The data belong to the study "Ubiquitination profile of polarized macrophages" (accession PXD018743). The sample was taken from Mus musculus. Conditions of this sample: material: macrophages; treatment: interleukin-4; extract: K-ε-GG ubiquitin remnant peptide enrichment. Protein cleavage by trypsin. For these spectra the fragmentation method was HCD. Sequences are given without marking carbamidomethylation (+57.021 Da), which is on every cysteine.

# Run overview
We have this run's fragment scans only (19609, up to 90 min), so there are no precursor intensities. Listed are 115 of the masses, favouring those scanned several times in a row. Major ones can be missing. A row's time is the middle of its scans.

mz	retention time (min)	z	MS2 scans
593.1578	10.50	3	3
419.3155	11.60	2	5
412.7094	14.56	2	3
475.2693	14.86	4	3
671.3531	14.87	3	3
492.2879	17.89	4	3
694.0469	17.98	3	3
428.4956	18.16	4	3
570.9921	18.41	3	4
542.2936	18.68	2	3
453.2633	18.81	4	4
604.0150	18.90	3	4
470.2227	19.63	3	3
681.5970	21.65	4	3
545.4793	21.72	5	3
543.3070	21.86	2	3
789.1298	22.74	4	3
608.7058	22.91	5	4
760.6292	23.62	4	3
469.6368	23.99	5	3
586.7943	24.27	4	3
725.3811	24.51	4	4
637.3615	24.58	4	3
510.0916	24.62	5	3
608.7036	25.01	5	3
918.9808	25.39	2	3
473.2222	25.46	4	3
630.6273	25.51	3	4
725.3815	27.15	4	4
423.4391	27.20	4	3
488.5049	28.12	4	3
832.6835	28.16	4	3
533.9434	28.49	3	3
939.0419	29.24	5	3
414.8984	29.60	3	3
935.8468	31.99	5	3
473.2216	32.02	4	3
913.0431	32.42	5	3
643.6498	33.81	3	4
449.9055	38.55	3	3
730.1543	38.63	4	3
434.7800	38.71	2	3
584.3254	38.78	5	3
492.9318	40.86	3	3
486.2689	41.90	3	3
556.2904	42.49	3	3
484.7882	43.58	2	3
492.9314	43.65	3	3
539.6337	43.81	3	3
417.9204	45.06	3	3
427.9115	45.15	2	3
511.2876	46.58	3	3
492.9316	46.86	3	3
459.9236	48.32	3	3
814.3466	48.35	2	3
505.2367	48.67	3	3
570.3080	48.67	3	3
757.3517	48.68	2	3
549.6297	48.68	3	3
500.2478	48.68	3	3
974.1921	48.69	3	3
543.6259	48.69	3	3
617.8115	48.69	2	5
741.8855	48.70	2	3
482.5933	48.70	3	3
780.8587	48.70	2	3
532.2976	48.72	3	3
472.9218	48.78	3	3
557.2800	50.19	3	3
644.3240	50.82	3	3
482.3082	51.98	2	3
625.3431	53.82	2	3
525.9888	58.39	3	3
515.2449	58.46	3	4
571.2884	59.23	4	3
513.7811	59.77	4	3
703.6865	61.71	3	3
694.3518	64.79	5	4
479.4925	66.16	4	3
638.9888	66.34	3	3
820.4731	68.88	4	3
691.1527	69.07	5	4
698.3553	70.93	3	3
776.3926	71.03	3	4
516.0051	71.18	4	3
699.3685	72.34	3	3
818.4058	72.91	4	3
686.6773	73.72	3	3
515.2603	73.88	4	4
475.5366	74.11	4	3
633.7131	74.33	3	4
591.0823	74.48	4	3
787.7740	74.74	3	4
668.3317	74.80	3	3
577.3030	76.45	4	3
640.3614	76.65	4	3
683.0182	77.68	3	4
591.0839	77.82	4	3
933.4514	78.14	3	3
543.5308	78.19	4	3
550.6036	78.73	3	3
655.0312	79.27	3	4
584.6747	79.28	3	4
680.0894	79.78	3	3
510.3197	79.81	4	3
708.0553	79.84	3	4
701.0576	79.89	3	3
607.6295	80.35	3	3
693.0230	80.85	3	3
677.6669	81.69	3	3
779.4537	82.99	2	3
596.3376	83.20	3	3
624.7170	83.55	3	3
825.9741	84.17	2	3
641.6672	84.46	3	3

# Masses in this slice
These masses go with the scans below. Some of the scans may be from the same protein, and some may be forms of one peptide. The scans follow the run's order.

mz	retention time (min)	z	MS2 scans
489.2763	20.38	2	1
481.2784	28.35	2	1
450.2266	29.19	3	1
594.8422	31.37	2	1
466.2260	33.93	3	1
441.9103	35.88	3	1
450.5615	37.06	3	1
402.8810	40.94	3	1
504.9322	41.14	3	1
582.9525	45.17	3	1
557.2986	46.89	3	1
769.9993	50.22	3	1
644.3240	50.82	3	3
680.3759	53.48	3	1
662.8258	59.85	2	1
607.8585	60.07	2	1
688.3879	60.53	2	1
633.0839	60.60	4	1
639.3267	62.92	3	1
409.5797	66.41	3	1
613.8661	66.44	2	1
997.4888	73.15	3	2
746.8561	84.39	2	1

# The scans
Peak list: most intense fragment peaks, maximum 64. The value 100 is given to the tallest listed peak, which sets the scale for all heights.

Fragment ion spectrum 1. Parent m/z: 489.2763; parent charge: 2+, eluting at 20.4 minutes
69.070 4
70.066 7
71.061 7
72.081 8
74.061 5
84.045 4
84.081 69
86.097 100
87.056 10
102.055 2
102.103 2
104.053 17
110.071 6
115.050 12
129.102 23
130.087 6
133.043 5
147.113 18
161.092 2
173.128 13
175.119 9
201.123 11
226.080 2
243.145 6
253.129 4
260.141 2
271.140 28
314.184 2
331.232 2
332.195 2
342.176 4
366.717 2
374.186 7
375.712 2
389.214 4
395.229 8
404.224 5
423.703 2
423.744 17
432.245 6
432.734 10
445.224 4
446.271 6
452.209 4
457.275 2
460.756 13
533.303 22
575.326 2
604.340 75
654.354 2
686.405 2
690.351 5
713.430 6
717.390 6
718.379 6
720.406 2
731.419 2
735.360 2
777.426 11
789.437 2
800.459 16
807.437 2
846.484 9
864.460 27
Ranking:
1) ISGK[GG]M[Oxidation]ALK, probability 98%
From: Cyclin-dependent kinase 1 (Cdk1, P11440)
Peak annotations: K-NH3 immonium 84.081, L/I immonium 86.097, M immonium 104.053, y1-H2O 129.102, y1-NH3 130.087, y1 147.113, a2 173.128, b2 201.123, y3 331.232, y6^2 389.214, y7^2 432.734, precursor-CH4SO^2 457.275, b6-CH4SO 654.354, y6-CH4SO 713.430, y5 720.406, y6 777.426, y7-CH4SO 800.459, y7 864.460

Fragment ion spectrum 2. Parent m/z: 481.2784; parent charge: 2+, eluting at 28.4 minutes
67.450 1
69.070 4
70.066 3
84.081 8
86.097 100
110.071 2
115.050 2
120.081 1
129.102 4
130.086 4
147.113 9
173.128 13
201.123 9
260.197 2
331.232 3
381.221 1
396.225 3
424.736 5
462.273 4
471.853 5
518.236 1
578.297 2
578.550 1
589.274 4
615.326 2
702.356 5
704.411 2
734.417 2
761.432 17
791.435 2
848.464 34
Relative to scan 1, this peptide measures about 16.00 Da lighter. Recurring here: scan 1's b2, y1 and y3. Moved by the same mass, divided by the ion's charge: scan 1's y5 to 704.411, y6 to 761.432, y6^2 to 381.221, y7 to 848.464, y7^2 to 424.736.
Ranking:
1) ISGK[GG]MALK, probability 99%
From: Cyclin-dependent kinase 1 (Cdk1, P11440)
Peak annotations: K-NH3 immonium 84.081, L/I immonium 86.097, y1-H2O 129.102, y1-NH3 130.086, y1 147.113, a2 173.128, b2 201.123, y2 260.197, y3 331.232, y6^2 381.221, y7^2 424.736, y4 462.273, internal-SGK[GG]M 518.236, b6 702.356, y5 704.411, y6 761.432, y7 848.464

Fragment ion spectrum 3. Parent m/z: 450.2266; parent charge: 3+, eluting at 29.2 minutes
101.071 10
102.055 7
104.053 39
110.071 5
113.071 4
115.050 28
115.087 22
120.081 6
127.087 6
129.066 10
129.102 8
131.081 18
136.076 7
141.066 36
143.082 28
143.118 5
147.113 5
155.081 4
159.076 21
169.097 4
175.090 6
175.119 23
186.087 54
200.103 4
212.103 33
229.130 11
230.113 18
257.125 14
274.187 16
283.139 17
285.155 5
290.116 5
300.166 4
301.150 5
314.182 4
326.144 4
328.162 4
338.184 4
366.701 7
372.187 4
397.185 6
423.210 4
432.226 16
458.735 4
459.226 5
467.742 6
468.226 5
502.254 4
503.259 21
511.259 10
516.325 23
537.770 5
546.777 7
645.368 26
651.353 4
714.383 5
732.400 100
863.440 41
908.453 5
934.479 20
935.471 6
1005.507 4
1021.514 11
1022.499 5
Ranking:
1) GGAAASAMSEK[GG]VR, probability 99%
From: VPS35 endosomal protein-sorting factor-like (Vps35l, Q8BWQ6)
Peak annotations: internal-GA-CO 101.071, E immonium 102.055, M immonium 104.053, b2 115.050, internal-AA-CO 115.087, internal-GA 129.066, internal-AS-CO 131.081, internal-AS-H2O 141.066, internal-AA 143.082, internal-AS 159.076, y1 175.119, b3 186.087, internal-GAA 200.103, internal-AAS-H2O 212.103, a4 229.130, internal-AAS 230.113, b4 257.125, y2 274.187, internal-SAM 290.116, a5 300.166, internal-AAAS 301.150, y4-H2O^2 314.182, b5 328.162, y5^2 366.701, internal-EK[GG] 372.187, b6-H2O 397.185, y6^2 432.226, y7-H2O^2 458.735, y7-NH3^2 459.226, y7^2 467.742, y8-H2O^2 502.254, y8^2 511.259, y3 516.325, y9-H2O^2 537.770, y9^2 546.777, y4 645.368, y5-H2O 714.383, y5 732.400, y6 863.440, y7 934.479, y8 1021.514

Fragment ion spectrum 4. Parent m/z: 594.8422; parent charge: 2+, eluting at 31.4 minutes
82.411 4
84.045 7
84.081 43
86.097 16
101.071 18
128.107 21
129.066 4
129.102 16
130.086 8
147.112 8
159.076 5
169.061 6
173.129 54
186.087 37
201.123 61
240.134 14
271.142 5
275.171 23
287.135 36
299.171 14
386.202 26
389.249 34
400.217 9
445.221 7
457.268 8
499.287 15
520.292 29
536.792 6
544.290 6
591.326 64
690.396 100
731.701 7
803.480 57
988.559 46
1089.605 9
Ranking:
1) VTGQIVAMK[GG]K, probability 99%
From: Cyclin-dependent kinase 1 (Cdk1, P11440)
Peak annotations: Q-NH3 immonium 84.045, K-NH3 immonium 84.081, L/I immonium 86.097, Q immonium 101.071, y1-H2O 129.102, y1-NH3 130.086, y1 147.112, internal-TG 159.076, a2 173.129, internal-GQ 186.087, b2 201.123, b3-H2O 240.134, internal-TGQ 287.135, internal-GQI 299.171, b4 386.202, y2 389.249, internal-TGQI 400.217, internal-AMK[GG] 445.221, b5 499.287, y3 520.292, y9-NH3^2 536.792, internal-VAMK[GG] 544.290, y4 591.326, y5 690.396, y6 803.480, y8 988.559, y9 1089.605

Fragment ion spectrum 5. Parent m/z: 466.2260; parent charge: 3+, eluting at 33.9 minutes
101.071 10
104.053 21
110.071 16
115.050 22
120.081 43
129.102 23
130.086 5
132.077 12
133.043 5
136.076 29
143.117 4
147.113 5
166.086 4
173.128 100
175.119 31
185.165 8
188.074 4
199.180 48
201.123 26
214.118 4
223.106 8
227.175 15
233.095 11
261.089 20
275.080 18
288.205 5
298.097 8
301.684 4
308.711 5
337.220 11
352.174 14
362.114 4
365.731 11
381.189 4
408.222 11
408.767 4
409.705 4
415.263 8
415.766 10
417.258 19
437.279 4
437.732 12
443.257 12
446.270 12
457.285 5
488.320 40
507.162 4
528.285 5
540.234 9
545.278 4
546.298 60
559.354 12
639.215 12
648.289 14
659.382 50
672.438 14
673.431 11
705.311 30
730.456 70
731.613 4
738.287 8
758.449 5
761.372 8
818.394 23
Ranking:
1) NCSYNVIEK[GG]R, probability 99%
From: F-box only protein 30 (Fbxo30, Q8BJL1)
Peak annotations: C(cam) immonium 133.043, Y immonium 136.076, y1 175.119, b2 275.080, b3 362.114, y2 417.258, b4-H2O 507.162, y3-H2O 528.285, y3 546.298, b5 639.215, y4 659.382, b6 738.287, y5 758.449

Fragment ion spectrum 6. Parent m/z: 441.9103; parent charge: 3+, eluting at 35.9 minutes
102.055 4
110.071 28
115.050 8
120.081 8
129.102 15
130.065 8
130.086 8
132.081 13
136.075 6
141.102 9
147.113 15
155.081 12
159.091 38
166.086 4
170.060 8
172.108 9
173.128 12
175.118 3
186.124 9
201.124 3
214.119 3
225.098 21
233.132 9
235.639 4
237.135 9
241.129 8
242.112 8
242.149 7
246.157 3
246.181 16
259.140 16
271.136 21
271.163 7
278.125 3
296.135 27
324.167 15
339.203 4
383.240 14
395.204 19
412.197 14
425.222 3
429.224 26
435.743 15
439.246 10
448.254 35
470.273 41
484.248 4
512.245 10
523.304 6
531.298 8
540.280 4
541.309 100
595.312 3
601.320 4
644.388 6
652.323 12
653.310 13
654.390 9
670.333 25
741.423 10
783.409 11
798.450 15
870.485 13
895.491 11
Ranking:
1) WK[GG]PGSLASHVK, probability 99%
From: Cyclin-dependent kinase 1 (Cdk1, P11440)
Peak annotations: H immonium 110.071, y1-H2O 129.102, y1-NH3 130.086, y1 147.113, internal-PG 155.081, W immonium 159.091, internal-SL-CO 173.128, internal-SL 201.124, internal-SH 225.098, y4^2 235.639, internal-HV 237.135, internal-PGS 242.112, y2 246.181, y5^2 271.163, internal-ASH-H2O 278.125, internal-ASH 296.135, internal-SHV 324.167, y3 383.240, internal-ASHV 395.204, b2-NH3 412.197, b2 429.224, y9-H2O^2 439.246, y9^2 448.254, y4 470.273, internal-K[GG]PGS 484.248, y5-H2O 523.304, y5 541.309, b5-H2O 652.323, b5-NH3 653.310, y6 654.390, b5 670.333, y7 741.423, b6 783.409, y8 798.450, y9 895.491

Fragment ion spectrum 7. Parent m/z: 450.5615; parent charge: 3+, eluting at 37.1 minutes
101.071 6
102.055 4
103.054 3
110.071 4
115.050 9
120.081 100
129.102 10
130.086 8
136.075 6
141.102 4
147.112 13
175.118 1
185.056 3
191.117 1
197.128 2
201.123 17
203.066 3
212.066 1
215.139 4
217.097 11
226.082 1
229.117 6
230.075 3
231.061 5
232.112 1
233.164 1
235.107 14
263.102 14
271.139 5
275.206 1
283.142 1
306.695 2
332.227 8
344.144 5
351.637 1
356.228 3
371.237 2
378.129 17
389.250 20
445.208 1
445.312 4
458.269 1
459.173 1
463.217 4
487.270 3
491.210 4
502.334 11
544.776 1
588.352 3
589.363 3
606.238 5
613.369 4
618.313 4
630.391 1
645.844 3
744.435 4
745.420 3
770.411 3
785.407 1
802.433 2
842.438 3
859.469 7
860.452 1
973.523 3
Ranking:
1) FDDLDNQIK[GG]K, probability 99%
From: Cyclin-dependent kinase 1 (Cdk1, P11440)
Peak annotations: Q immonium 101.071, F immonium 120.081, y1-H2O 129.102, y1-NH3 130.086, y1 147.112, internal-DL-CO 201.123, internal-DD-CO 203.066, internal-DL 229.117, internal-DN 230.075, internal-DD 231.061, a2 235.107, b2 263.102, internal-DDL 344.144, internal-IK[GG] 356.228, y2-H2O 371.237, b3 378.129, y2 389.250, internal-DDLD 459.173, a4 463.217, b4 491.210, y3 502.334, b5 606.238, y4-NH3 613.369, y4 630.391, y5 744.435, y6-NH3 842.438, y6 859.469

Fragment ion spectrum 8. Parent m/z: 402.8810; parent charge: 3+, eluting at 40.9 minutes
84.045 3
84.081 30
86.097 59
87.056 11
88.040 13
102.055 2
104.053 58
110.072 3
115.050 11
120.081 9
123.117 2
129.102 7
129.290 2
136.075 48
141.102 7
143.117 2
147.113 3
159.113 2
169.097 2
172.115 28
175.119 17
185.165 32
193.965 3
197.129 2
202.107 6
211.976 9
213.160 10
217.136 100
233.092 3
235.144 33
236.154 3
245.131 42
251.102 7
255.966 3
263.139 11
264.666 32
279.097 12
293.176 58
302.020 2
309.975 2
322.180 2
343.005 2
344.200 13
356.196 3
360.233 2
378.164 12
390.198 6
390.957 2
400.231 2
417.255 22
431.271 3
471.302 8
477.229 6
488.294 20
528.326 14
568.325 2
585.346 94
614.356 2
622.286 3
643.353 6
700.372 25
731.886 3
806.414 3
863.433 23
Ranking:
1) MLVYDPAK[GG]R, probability 99%
From: Cyclin-dependent kinase 1 (Cdk1, P11440)
Peak annotations: L/I immonium 86.097, D immonium 88.040, M immonium 104.053, Y immonium 136.075, internal-PA-CO 141.102, internal-PA 169.097, y1 175.119, internal-LV-CO 185.165, internal-LV 213.160, a2 217.136, internal-VY-CO 235.144, b2 245.131, internal-YD-CO 251.102, internal-VY 263.139, internal-YD 279.097, y4^2 293.176, b3 344.200, internal-VYD 378.164, y2-NH3 400.231, y2 417.255, y3 488.294, y4-NH3 568.325, y4 585.346, b5 622.286, y5 700.372, y6 863.433

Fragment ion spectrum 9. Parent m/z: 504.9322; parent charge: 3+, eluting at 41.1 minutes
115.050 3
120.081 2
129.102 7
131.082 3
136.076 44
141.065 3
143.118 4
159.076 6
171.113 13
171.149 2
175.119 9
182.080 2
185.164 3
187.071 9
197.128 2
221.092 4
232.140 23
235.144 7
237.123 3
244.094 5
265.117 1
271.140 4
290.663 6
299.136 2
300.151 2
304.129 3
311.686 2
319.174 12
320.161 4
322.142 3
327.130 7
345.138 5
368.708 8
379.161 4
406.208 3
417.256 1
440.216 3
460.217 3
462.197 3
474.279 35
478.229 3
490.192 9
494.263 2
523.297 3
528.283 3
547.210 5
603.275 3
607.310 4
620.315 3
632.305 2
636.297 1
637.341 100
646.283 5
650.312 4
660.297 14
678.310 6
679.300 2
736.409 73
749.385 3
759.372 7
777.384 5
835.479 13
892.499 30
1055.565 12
Ranking:
1) IGEGTYGVVYK[GG]GR, probability 99%
From: Cyclin-dependent kinase 1 (Cdk1, P11440)
Peak annotations: internal-GT-CO 131.082, Y immonium 136.076, internal-GT-H2O 141.065, a2 143.118, internal-GT 159.076, b2 171.113, y1 175.119, internal-GE 187.071, internal-YG 221.092, y2 232.140, internal-TY-CO 237.123, internal-GEG 244.094, internal-TY 265.117, b3 300.151, internal-GTY-H2O 304.129, y4^2 319.174, internal-YGV 320.161, internal-GTY 322.142, internal-GEGT 345.138, y5^2 368.708, internal-GTYG 379.161, internal-YK[GG] 406.208, b5-H2O 440.216, y3 474.279, y8^2 528.283, b6-H2O 603.275, y4-NH3 620.315, y4 637.341, a7 650.312, b7-H2O 660.297, b7 678.310, y5 736.409, a8 749.385, b8-H2O 759.372, b8 777.384, y6 835.479, y7 892.499, y8 1055.565

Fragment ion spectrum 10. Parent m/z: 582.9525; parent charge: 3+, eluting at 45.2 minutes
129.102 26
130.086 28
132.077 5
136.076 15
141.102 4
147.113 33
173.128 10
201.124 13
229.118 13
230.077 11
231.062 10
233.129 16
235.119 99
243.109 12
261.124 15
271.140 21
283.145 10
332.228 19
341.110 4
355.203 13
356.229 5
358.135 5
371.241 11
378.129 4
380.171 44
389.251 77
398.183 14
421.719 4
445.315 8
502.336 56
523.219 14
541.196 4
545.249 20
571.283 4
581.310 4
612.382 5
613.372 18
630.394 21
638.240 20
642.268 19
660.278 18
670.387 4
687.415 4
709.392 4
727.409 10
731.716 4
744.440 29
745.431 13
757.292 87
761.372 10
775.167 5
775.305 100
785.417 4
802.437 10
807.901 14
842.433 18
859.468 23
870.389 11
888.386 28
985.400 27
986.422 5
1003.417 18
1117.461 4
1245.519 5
Against scan 7, the neutral mass is about 397.17 Da heavier. The peaks in common include scan 7's y1, y2, y3, y4, y5 and y6. Shifted by that mass: scan 7's b2 to 660.278 (b5 here), b3 to 775.305 (b6 here), b4 to 888.386 (b7 here), b5 to 1003.417 (b8 here).
Ranking:
1) HPYFDDLDNQIK[GG]K, probability 99%
From: Cyclin-dependent kinase 1 (Cdk1, P11440)
Peak annotations: y1-H2O 129.102, y1-NH3 130.086, Y immonium 136.076, y1 147.113, internal-DL-CO 201.124, internal-DL 229.118, internal-DN 230.077, internal-DD 231.062, internal-PY-CO 233.129, b2 235.119, internal-NQ 243.109, internal-PY 261.124, internal-IK[GG] 356.229, internal-DNQ 358.135, y2-H2O 371.241, internal-FDD 378.129, b3-H2O 380.171, y2 389.251, b3 398.183, y6-NH3^2 421.719, y3 502.336, internal-PYFD 523.219, internal-YFDD 541.196, b4 545.249, y4-H2O 612.382, y4-NH3 613.372, y4 630.394, b5-H2O 642.268, b5 660.278, y5-NH3 727.409, y5 744.440, b6-H2O 757.292, b6 775.305, y6-NH3 842.433, y6 859.468, b7 888.386, b8-H2O 985.400, b8 1003.417, b9 1117.461, b10 1245.519

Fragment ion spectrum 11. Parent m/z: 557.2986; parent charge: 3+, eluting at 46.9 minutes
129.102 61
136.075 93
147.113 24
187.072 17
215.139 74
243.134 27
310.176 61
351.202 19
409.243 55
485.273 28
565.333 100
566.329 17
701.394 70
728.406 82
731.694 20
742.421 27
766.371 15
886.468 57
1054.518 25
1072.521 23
Ranking:
1) IEK[GG]IGEGTYGVVYK, probability 99%
From: Cyclin-dependent kinase 1 (Cdk1, P11440)
Peak annotations: y1-H2O 129.102, Y immonium 136.075, y1 147.113, internal-GE 187.072, a2 215.139, b2 243.134, y2 310.176, y3 409.243, b3 485.273, y5 565.333, y6 728.406, y8 886.468, y10-H2O 1054.518, y10 1072.521

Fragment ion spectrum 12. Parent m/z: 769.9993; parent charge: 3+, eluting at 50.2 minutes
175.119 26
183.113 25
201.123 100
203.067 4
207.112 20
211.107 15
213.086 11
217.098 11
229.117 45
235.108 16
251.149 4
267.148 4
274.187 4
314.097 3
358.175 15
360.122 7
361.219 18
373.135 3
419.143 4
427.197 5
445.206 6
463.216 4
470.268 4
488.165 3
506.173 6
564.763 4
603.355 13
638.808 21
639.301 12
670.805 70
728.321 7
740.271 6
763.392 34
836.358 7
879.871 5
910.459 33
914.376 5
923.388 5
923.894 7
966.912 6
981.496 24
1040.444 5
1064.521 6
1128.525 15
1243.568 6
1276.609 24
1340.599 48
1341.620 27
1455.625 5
Ranking:
1) EVFSSSDTDPDM[Oxidation]AFCK[GG]SVR, probability 99%
From: Multifunctional procollagen lysine hydroxylase and glycosyltransferase LH3 (Plod3, Q9R0E1)
Peak annotations: y1 175.119, a2 201.123, internal-SD 203.067, internal-FS-CO 207.112, b2-H2O 211.107, internal-DP 213.086, internal-FS-H2O 217.098, b2 229.117, internal-FS 235.108, y2 274.187, b3-H2O 358.175, internal-PDM[Oxidation] 360.122, y3 361.219, internal-SDTD 419.143, b4-H2O 445.206, b4 463.216, y8^2 564.763, y4 603.355, y10-CH4SO^2 638.808, y10^2 670.805, y11^2 728.321, y5 763.392, y13^2 836.358, y14^2 879.871, y6 910.459, y15-H2O^2 914.376, y15^2 923.388, y15^2 M+1 923.894, y16^2 966.912, y7 981.496, y17^2 1040.444, y8-CH4SO 1064.521, y8 1128.525, y9 1243.568, y10-CH4SO 1276.609, y10 1340.599, y11 1455.625

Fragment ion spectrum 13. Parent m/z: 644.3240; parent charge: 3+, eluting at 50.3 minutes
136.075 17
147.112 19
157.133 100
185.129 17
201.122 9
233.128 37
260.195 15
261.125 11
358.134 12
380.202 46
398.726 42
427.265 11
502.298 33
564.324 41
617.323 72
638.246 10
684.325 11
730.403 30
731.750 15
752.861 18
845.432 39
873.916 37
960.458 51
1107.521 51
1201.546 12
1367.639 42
Ranking:
1) ALK[GG]HPYFDDLDNQIK, probability 99%
From: Cyclin-dependent kinase 1 (Cdk1, P11440)
Peak annotations: Y immonium 136.075, y1 147.112, a2 157.133, b2 185.129, y2 260.195, internal-DNQ 358.134, internal-K[GG]H 380.202, b3 427.265, y4 502.298, b4 564.324, y5 617.323, internal-PYFDD 638.246, y11^2 684.325, y6 730.403, y12^2 752.861, y7 845.432, y13^2 873.916, y8 960.458, y9 1107.521, b9 1201.546, y11 1367.639

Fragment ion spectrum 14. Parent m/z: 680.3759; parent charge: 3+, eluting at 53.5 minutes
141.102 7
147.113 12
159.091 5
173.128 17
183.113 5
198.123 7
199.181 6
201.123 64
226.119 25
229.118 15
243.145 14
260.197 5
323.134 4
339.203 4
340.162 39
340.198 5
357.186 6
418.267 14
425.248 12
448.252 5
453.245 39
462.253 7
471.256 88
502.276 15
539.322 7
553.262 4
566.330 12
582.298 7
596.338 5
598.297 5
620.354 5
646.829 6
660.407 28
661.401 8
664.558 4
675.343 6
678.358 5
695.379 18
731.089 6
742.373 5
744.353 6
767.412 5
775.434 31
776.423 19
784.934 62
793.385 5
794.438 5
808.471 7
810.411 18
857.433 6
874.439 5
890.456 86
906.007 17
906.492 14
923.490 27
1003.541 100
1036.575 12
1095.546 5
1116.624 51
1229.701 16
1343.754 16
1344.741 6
Ranking:
1) DLK[GG]PQNLLIDDK[GG]GTIK, probability 90%
From: Cyclin-dependent kinase 1 (Cdk1, P11440)
Peak annotations: y1 147.113, internal-PQ-CO 198.123, a2 201.123, internal-PQ 226.119, b2 229.118, y2 260.197, internal-PQN 340.162, internal-K[GG]P 340.198, y4 418.267, b3-H2O 453.245, b7^2 462.253, b3 471.256, y8^2 502.276, b9-H2O^2 566.330, internal-K[GG]PQN 582.298, y5 660.407, b5-H2O 678.358, y6 775.434, y13-NH3^2 776.423, y13^2 784.934, b6-NH3 793.385, b6 810.411, y7 890.456, y14^2 906.007, b7 923.490, y8 1003.541, b8 1036.575, y9 1116.624, y10 1229.701, y11 1343.754

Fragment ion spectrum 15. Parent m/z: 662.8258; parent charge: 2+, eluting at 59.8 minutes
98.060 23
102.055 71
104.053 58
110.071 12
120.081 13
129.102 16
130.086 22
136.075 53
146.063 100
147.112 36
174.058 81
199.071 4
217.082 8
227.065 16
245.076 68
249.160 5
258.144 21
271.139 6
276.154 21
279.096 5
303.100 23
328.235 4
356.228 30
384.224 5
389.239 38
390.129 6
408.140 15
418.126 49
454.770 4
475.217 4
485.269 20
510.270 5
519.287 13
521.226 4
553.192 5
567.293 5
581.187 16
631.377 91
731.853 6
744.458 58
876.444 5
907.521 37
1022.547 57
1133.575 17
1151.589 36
Ranking:
1) [Acetyl]-MEDYIK[GG]IEK, probability 99%
From: Cyclin-dependent kinase 1 (Cdk1, P11440)
Peak annotations: E immonium 102.055, M immonium 104.053, y1-H2O 129.102, y1-NH3 130.086, Y immonium 136.075, a1 146.063, y1 147.112, b1 174.058, internal-ED-CO 217.082, internal-ED-H2O 227.065, internal-ED 245.076, y2-H2O 258.144, y2 276.154, internal-DY 279.096, b2 303.100, internal-IK[GG]-CO 328.235, internal-IK[GG] 356.228, y3 389.239, a3 390.129, internal-EDY 408.140, b3 418.126, internal-K[GG]IE 485.269, internal-YIK[GG] 519.287, internal-EDYI 521.226, a4 553.192, y8-H2O^2 567.293, b4 581.187, y4 631.377, y5 744.458, y6 907.521, y7 1022.547, y8-H2O 1133.575, y8 1151.589

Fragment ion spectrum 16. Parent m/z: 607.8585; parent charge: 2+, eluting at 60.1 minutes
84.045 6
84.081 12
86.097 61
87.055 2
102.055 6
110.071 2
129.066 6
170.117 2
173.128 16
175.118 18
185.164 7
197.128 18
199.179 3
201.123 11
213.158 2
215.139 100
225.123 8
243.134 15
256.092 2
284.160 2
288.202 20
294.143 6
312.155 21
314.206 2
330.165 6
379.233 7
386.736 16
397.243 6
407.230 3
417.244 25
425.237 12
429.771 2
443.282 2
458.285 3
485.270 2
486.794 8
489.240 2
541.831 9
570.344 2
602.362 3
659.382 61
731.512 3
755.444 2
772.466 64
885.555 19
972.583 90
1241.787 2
Ranking:
1) EISLLK[GG]ELR, probability 99%
From: Cyclin-dependent kinase 1 (Cdk1, P11440)
Peak annotations: E-H2O immonium 84.045, L/I immonium 86.097, a1 102.055, internal-IS-CO 173.128, y1 175.118, internal-IS 201.123, a2 215.139, b2-H2O 225.123, b2 243.134, y2 288.202, b3-H2O 312.155, internal-ISL 314.206, b3 330.165, y5^2 386.736, y3 417.244, b4-H2O 425.237, y6^2 443.282, internal-LK[GG]E 485.270, y7^2 486.794, y4 659.382, y5-NH3 755.444, y5 772.466, y6 885.555, y7 972.583

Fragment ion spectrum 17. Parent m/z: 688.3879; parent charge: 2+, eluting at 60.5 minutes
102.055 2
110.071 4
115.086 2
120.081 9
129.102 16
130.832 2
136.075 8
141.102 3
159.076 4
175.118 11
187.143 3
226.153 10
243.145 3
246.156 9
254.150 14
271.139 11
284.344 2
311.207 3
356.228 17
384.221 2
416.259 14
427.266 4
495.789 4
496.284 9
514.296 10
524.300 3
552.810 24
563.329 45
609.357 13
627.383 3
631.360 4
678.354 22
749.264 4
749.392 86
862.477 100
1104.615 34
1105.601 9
Ranking:
1) GTIK[GG]LADFGLAR, probability 99%
From: Cyclin-dependent kinase 1 (Cdk1, P11440)
Peak annotations: F immonium 120.081, b2 159.076, y1 175.118, y2 246.156, b3-H2O 254.150, internal-IK[GG] 356.228, y4 416.259, internal-K[GG]LA 427.266, b4-H2O 496.284, b4 514.296, y9^2 552.810, y5 563.329, y10^2 609.357, b5 627.383, y6 678.354, y7 749.392, y8 862.477, y9 1104.615

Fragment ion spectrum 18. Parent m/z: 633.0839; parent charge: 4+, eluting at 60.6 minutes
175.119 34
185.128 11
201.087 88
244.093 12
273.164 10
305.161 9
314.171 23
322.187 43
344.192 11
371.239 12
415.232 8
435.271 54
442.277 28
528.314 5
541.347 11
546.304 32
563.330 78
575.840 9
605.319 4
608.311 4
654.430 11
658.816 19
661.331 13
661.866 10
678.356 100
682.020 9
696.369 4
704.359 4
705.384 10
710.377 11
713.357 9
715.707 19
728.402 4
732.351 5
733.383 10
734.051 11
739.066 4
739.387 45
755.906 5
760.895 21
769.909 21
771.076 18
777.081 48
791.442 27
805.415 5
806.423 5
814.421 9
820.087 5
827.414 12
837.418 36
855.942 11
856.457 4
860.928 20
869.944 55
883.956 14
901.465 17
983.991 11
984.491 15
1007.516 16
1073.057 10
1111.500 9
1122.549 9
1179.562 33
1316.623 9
Ranking:
1) AELATK[GG]KPLFHGDSEIDQLFR, probability 98%
From: Cyclin-dependent kinase 1 (Cdk1, P11440)
Peak annotations: y1 175.119, internal-LA 185.128, b2 201.087, internal-DQ 244.093, y2-NH3 305.161, b3 314.171, y2 322.187, internal-TK[GG] 344.192, internal-K[GG]K 371.239, internal-ATK[GG] 415.232, y3 435.271, internal-LATK[GG] 528.314, y4-NH3 546.304, y4 563.330, y11^2 658.816, y5-NH3 661.331, y5 678.356, y16^3 682.020, b6-H2O 710.377, y17^3 715.707, y12^2 732.351, y18^3 739.387, y19^3 777.081, y6 791.442, b14^2 805.415, y20^3 820.087, y14^2 837.418, b15-H2O^2 860.928, b15^2 869.944, y15^2 901.465, b17^2 983.991, b17^2 M+1 984.491, y8 1007.516, y17^2 1073.057, y9 1122.549, y10 1179.562, y11 1316.623

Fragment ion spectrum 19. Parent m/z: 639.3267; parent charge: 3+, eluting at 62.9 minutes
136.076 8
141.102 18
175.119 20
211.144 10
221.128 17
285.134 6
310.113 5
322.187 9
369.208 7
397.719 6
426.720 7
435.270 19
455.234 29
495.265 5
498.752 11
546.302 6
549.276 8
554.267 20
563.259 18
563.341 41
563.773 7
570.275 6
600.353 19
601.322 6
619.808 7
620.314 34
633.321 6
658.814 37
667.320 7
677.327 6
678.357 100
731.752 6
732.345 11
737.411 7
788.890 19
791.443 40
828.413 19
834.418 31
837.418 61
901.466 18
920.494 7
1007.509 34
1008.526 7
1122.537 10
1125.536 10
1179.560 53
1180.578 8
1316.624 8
Relative to scan 18, this peptide measures about 613.35 Da lighter. Shared peaks include that scan's y6, y8, y9, y10, y11, y11^2, y12^2 and y14^2. Moved by the same mass, divided by the ion's charge: that scan's b14^2 to 498.752 (b8^2 here), b15^2 to 563.259 (b9^2 here), b17^2 to 677.327 (b11^2 here).
Ranking:
1) K[GG]PLFHGDSEIDQLFR, probability 99%
From: Cyclin-dependent kinase 1 (Cdk1, P11440)
Peak annotations: y1 175.119, internal-PL 211.144, internal-FH 285.134, internal-HGD 310.113, y2 322.187, b5^2 369.208, b6^2 397.719, y3 435.270, b7^2 455.234, y8-H2O^2 495.265, b8^2 498.752, y4-NH3 546.302, b9-H2O^2 554.267, b9^2 563.259, b4 600.353, b10^2 619.808, precursor-H2O^3 633.321, y11^2 658.814, internal-PLFHGD 667.320, b11^2 677.327, y5 678.357, y12^2 732.345, b5 737.411, y13^2 788.890, y6 791.443, y14-H2O^2 828.413, y14^2 837.418, y7 920.494, y8 1007.509, y9 1122.537, b9 1125.536, y10 1179.560, y11 1316.624

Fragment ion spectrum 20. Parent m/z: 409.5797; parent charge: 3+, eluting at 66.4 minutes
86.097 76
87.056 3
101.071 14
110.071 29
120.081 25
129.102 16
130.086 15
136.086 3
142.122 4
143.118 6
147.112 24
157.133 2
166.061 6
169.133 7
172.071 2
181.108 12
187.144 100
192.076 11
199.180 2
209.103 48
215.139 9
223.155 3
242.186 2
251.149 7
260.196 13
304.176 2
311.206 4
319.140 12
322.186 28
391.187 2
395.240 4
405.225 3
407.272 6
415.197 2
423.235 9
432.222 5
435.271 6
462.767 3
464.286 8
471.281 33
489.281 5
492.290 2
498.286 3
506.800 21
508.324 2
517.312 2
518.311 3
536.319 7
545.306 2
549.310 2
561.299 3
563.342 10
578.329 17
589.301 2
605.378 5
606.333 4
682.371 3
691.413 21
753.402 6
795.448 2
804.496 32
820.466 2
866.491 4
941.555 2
Ranking:
1) TLAHLINGFIK, probability 99%
From: VPS35 endosomal protein-sorting factor-like (Vps35l, Q8BWQ6)
Peak annotations: L/I immonium 86.097, N immonium 87.056, H immonium 110.071, F immonium 120.081, y1-H2O 129.102, y1-NH3 130.086, y1 147.112, internal-NG 172.071, internal-AH-CO 181.108, a2 187.144, internal-AH 209.103, b2 215.139, internal-HL-CO 223.155, y2-H2O 242.186, internal-HL 251.149, y2 260.196, internal-NGF 319.140, internal-LAH 322.186, a4 395.240, b4-H2O 405.225, b4 423.235, internal-INGF 432.222, internal-LAHL 435.271, y8-NH3^2 462.767, y4 464.286, y8^2 471.281, y9-NH3^2 498.286, y9^2 506.800, a5 508.324, b5-H2O 518.311, b5 536.319, y5-NH3 561.299, y10^2 563.342, y5 578.329, y6 691.413, y7 804.496, b8 820.466, y8 941.555

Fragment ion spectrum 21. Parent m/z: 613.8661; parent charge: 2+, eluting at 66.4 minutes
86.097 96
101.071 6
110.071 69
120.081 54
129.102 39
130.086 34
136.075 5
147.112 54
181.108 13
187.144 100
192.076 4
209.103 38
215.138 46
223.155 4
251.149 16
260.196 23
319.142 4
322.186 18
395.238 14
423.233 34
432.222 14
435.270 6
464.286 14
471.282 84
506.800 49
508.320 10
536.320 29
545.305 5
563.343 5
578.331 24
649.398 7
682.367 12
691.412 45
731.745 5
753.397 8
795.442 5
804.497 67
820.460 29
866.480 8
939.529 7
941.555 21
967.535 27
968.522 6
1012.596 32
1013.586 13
Same neutral mass as scan 20, at another charge and at about the same time. The peaks in common include scan 20's y4, y5, y6, y7, y8, y8^2, y9^2 and y10^2.
Ranking:
1) TLAHLINGFIK, probability 99%
From: VPS35 endosomal protein-sorting factor-like (Vps35l, Q8BWQ6)
Peak annotations: L/I immonium 86.097, H immonium 110.071, F immonium 120.081, y1-H2O 129.102, y1-NH3 130.086, y1 147.112, internal-AH-CO 181.108, a2 187.144, internal-AH 209.103, b2 215.138, internal-HL-CO 223.155, internal-HL 251.149, y2 260.196, internal-NGF 319.142, internal-LAH 322.186, a4 395.238, b4 423.233, internal-INGF 432.222, internal-LAHL 435.270, y4 464.286, y8^2 471.282, y9^2 506.800, a5 508.320, b5 536.320, y10^2 563.343, y5 578.331, b6 649.398, y6 691.412, y7 804.497, b8 820.460, y8 941.555, b9 967.535, y9 1012.596

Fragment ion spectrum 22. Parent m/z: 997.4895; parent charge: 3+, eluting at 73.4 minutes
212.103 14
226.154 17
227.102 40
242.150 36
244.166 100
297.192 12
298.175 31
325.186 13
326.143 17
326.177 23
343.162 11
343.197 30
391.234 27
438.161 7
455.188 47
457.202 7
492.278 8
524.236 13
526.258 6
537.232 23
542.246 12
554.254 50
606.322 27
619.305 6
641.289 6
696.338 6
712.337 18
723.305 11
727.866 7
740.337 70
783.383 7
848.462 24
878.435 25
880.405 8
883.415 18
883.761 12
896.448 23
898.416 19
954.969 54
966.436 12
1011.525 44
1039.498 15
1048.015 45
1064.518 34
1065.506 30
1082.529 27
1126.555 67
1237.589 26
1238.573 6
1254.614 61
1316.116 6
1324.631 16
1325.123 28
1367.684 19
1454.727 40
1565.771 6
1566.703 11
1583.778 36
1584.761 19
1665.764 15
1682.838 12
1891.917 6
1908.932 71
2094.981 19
Ranking:
1) ALGTPNNEVWPEVESLQDYK[GG]NTFPK, probability 99%
From: Cyclin-dependent kinase 1 (Cdk1, P11440)
Peak annotations: internal-PN 212.103, y2-H2O 226.154, internal-PE 227.102, b3 242.150, y2 244.166, b4-H2O 325.186, internal-PNN 326.143, internal-NEV 343.162, b4 343.197, y3 391.234, internal-PNNE 455.188, internal-NNEV 457.202, y4 492.278, internal-PEVES 542.246, internal-PNNEV 554.254, y5 606.322, y11^2 727.866, internal-PNNEVW 740.337, y12-H2O^2 783.383, y6 848.462, b9-H2O 878.435, b9 896.448, y15^2 954.969, y7 1011.525, y16-NH3^2 1039.498, y16^2 1048.015, b10-H2O 1064.518, b10-NH3 1065.506, b10 1082.529, y8 1126.555, y9-NH3 1237.589, y9 1254.614, y21-NH3^2 1316.116, y21^2 1324.631, y21^2 M+1 1325.123, y10 1367.684, y11 1454.727, y12-H2O 1565.771, y12 1583.778, y13 1682.838, y15-NH3 1891.917, y15 1908.932

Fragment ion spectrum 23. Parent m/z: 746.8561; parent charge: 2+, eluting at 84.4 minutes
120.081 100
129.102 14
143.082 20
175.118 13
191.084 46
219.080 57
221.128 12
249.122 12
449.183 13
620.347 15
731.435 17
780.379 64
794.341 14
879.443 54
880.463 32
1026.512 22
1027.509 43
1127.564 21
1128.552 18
Ranking:
1) SMFTFVCGQLFR, probability 99%
From: F-box only protein 30 (Fbxo30, Q8BJL1)
Peak annotations: F immonium 120.081, y1 175.118, a2 191.084, b2 219.080, internal-FT-CO 221.128, internal-FT 249.122, b4-H2O 449.183, y5 620.347, y6 780.379, y7 879.443, y8 1026.512, y9 1127.564

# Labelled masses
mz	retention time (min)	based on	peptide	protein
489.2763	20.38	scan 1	ISGK[GG]M[Oxidation]ALK	Cdk1
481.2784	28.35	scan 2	ISGK[GG]MALK	Cdk1
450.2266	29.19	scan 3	GGAAASAMSEK[GG]VR	Vps35l
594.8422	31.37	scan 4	VTGQIVAMK[GG]K	Cdk1
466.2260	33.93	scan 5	NCSYNVIEK[GG]R	Fbxo30
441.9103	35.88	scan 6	WK[GG]PGSLASHVK	Cdk1
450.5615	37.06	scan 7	FDDLDNQIK[GG]K	Cdk1
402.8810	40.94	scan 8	MLVYDPAK[GG]R	Cdk1
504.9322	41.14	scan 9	IGEGTYGVVYK[GG]GR	Cdk1
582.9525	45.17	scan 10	HPYFDDLDNQIK[GG]K	Cdk1
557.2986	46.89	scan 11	IEK[GG]IGEGTYGVVYK	Cdk1
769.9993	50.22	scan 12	EVFSSSDTDPDM[Oxidation]AFCK[GG]SVR	Plod3
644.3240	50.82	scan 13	ALK[GG]HPYFDDLDNQIK	Cdk1
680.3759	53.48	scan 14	DLK[GG]PQNLLIDDK[GG]GTIK	Cdk1
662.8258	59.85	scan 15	[Acetyl]-MEDYIK[GG]IEK	Cdk1
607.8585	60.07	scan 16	EISLLK[GG]ELR	Cdk1
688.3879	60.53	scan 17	GTIK[GG]LADFGLAR	Cdk1
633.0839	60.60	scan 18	AELATK[GG]KPLFHGDSEIDQLFR	Cdk1
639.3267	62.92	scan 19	K[GG]PLFHGDSEIDQLFR	Cdk1
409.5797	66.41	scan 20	TLAHLINGFIK	Vps35l
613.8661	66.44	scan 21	TLAHLINGFIK	Vps35l
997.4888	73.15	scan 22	ALGTPNNEVWPEVESLQDYK[GG]NTFPK	Cdk1
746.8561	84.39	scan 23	SMFTFVCGQLFR	Fbxo30

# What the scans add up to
- Scans 1, 2, 4, 6, 7, 8, 9, 10, 11, 13, 14, 15, 16, 17, 18, 19 and 22: 16 peptides of Cyclin-dependent kinase 1 (Cdk1, P11440). These scans cover residues 1-22, 25-34, 51-59, 128-151, 195-215, 219-254 and 267-296 of its 297 residues.
- Scans 3, 20 and 21: 2 peptides of VPS35 endosomal protein-sorting factor-like (Vps35l, Q8BWQ6). These scans cover residues 147-159 and 632-642 of its 963 residues.
- Scans 5 and 23: 2 peptides of F-box only protein 30 (Fbxo30, Q8BJL1). These scans cover residues 518-529 and 707-716 of its 746 residues.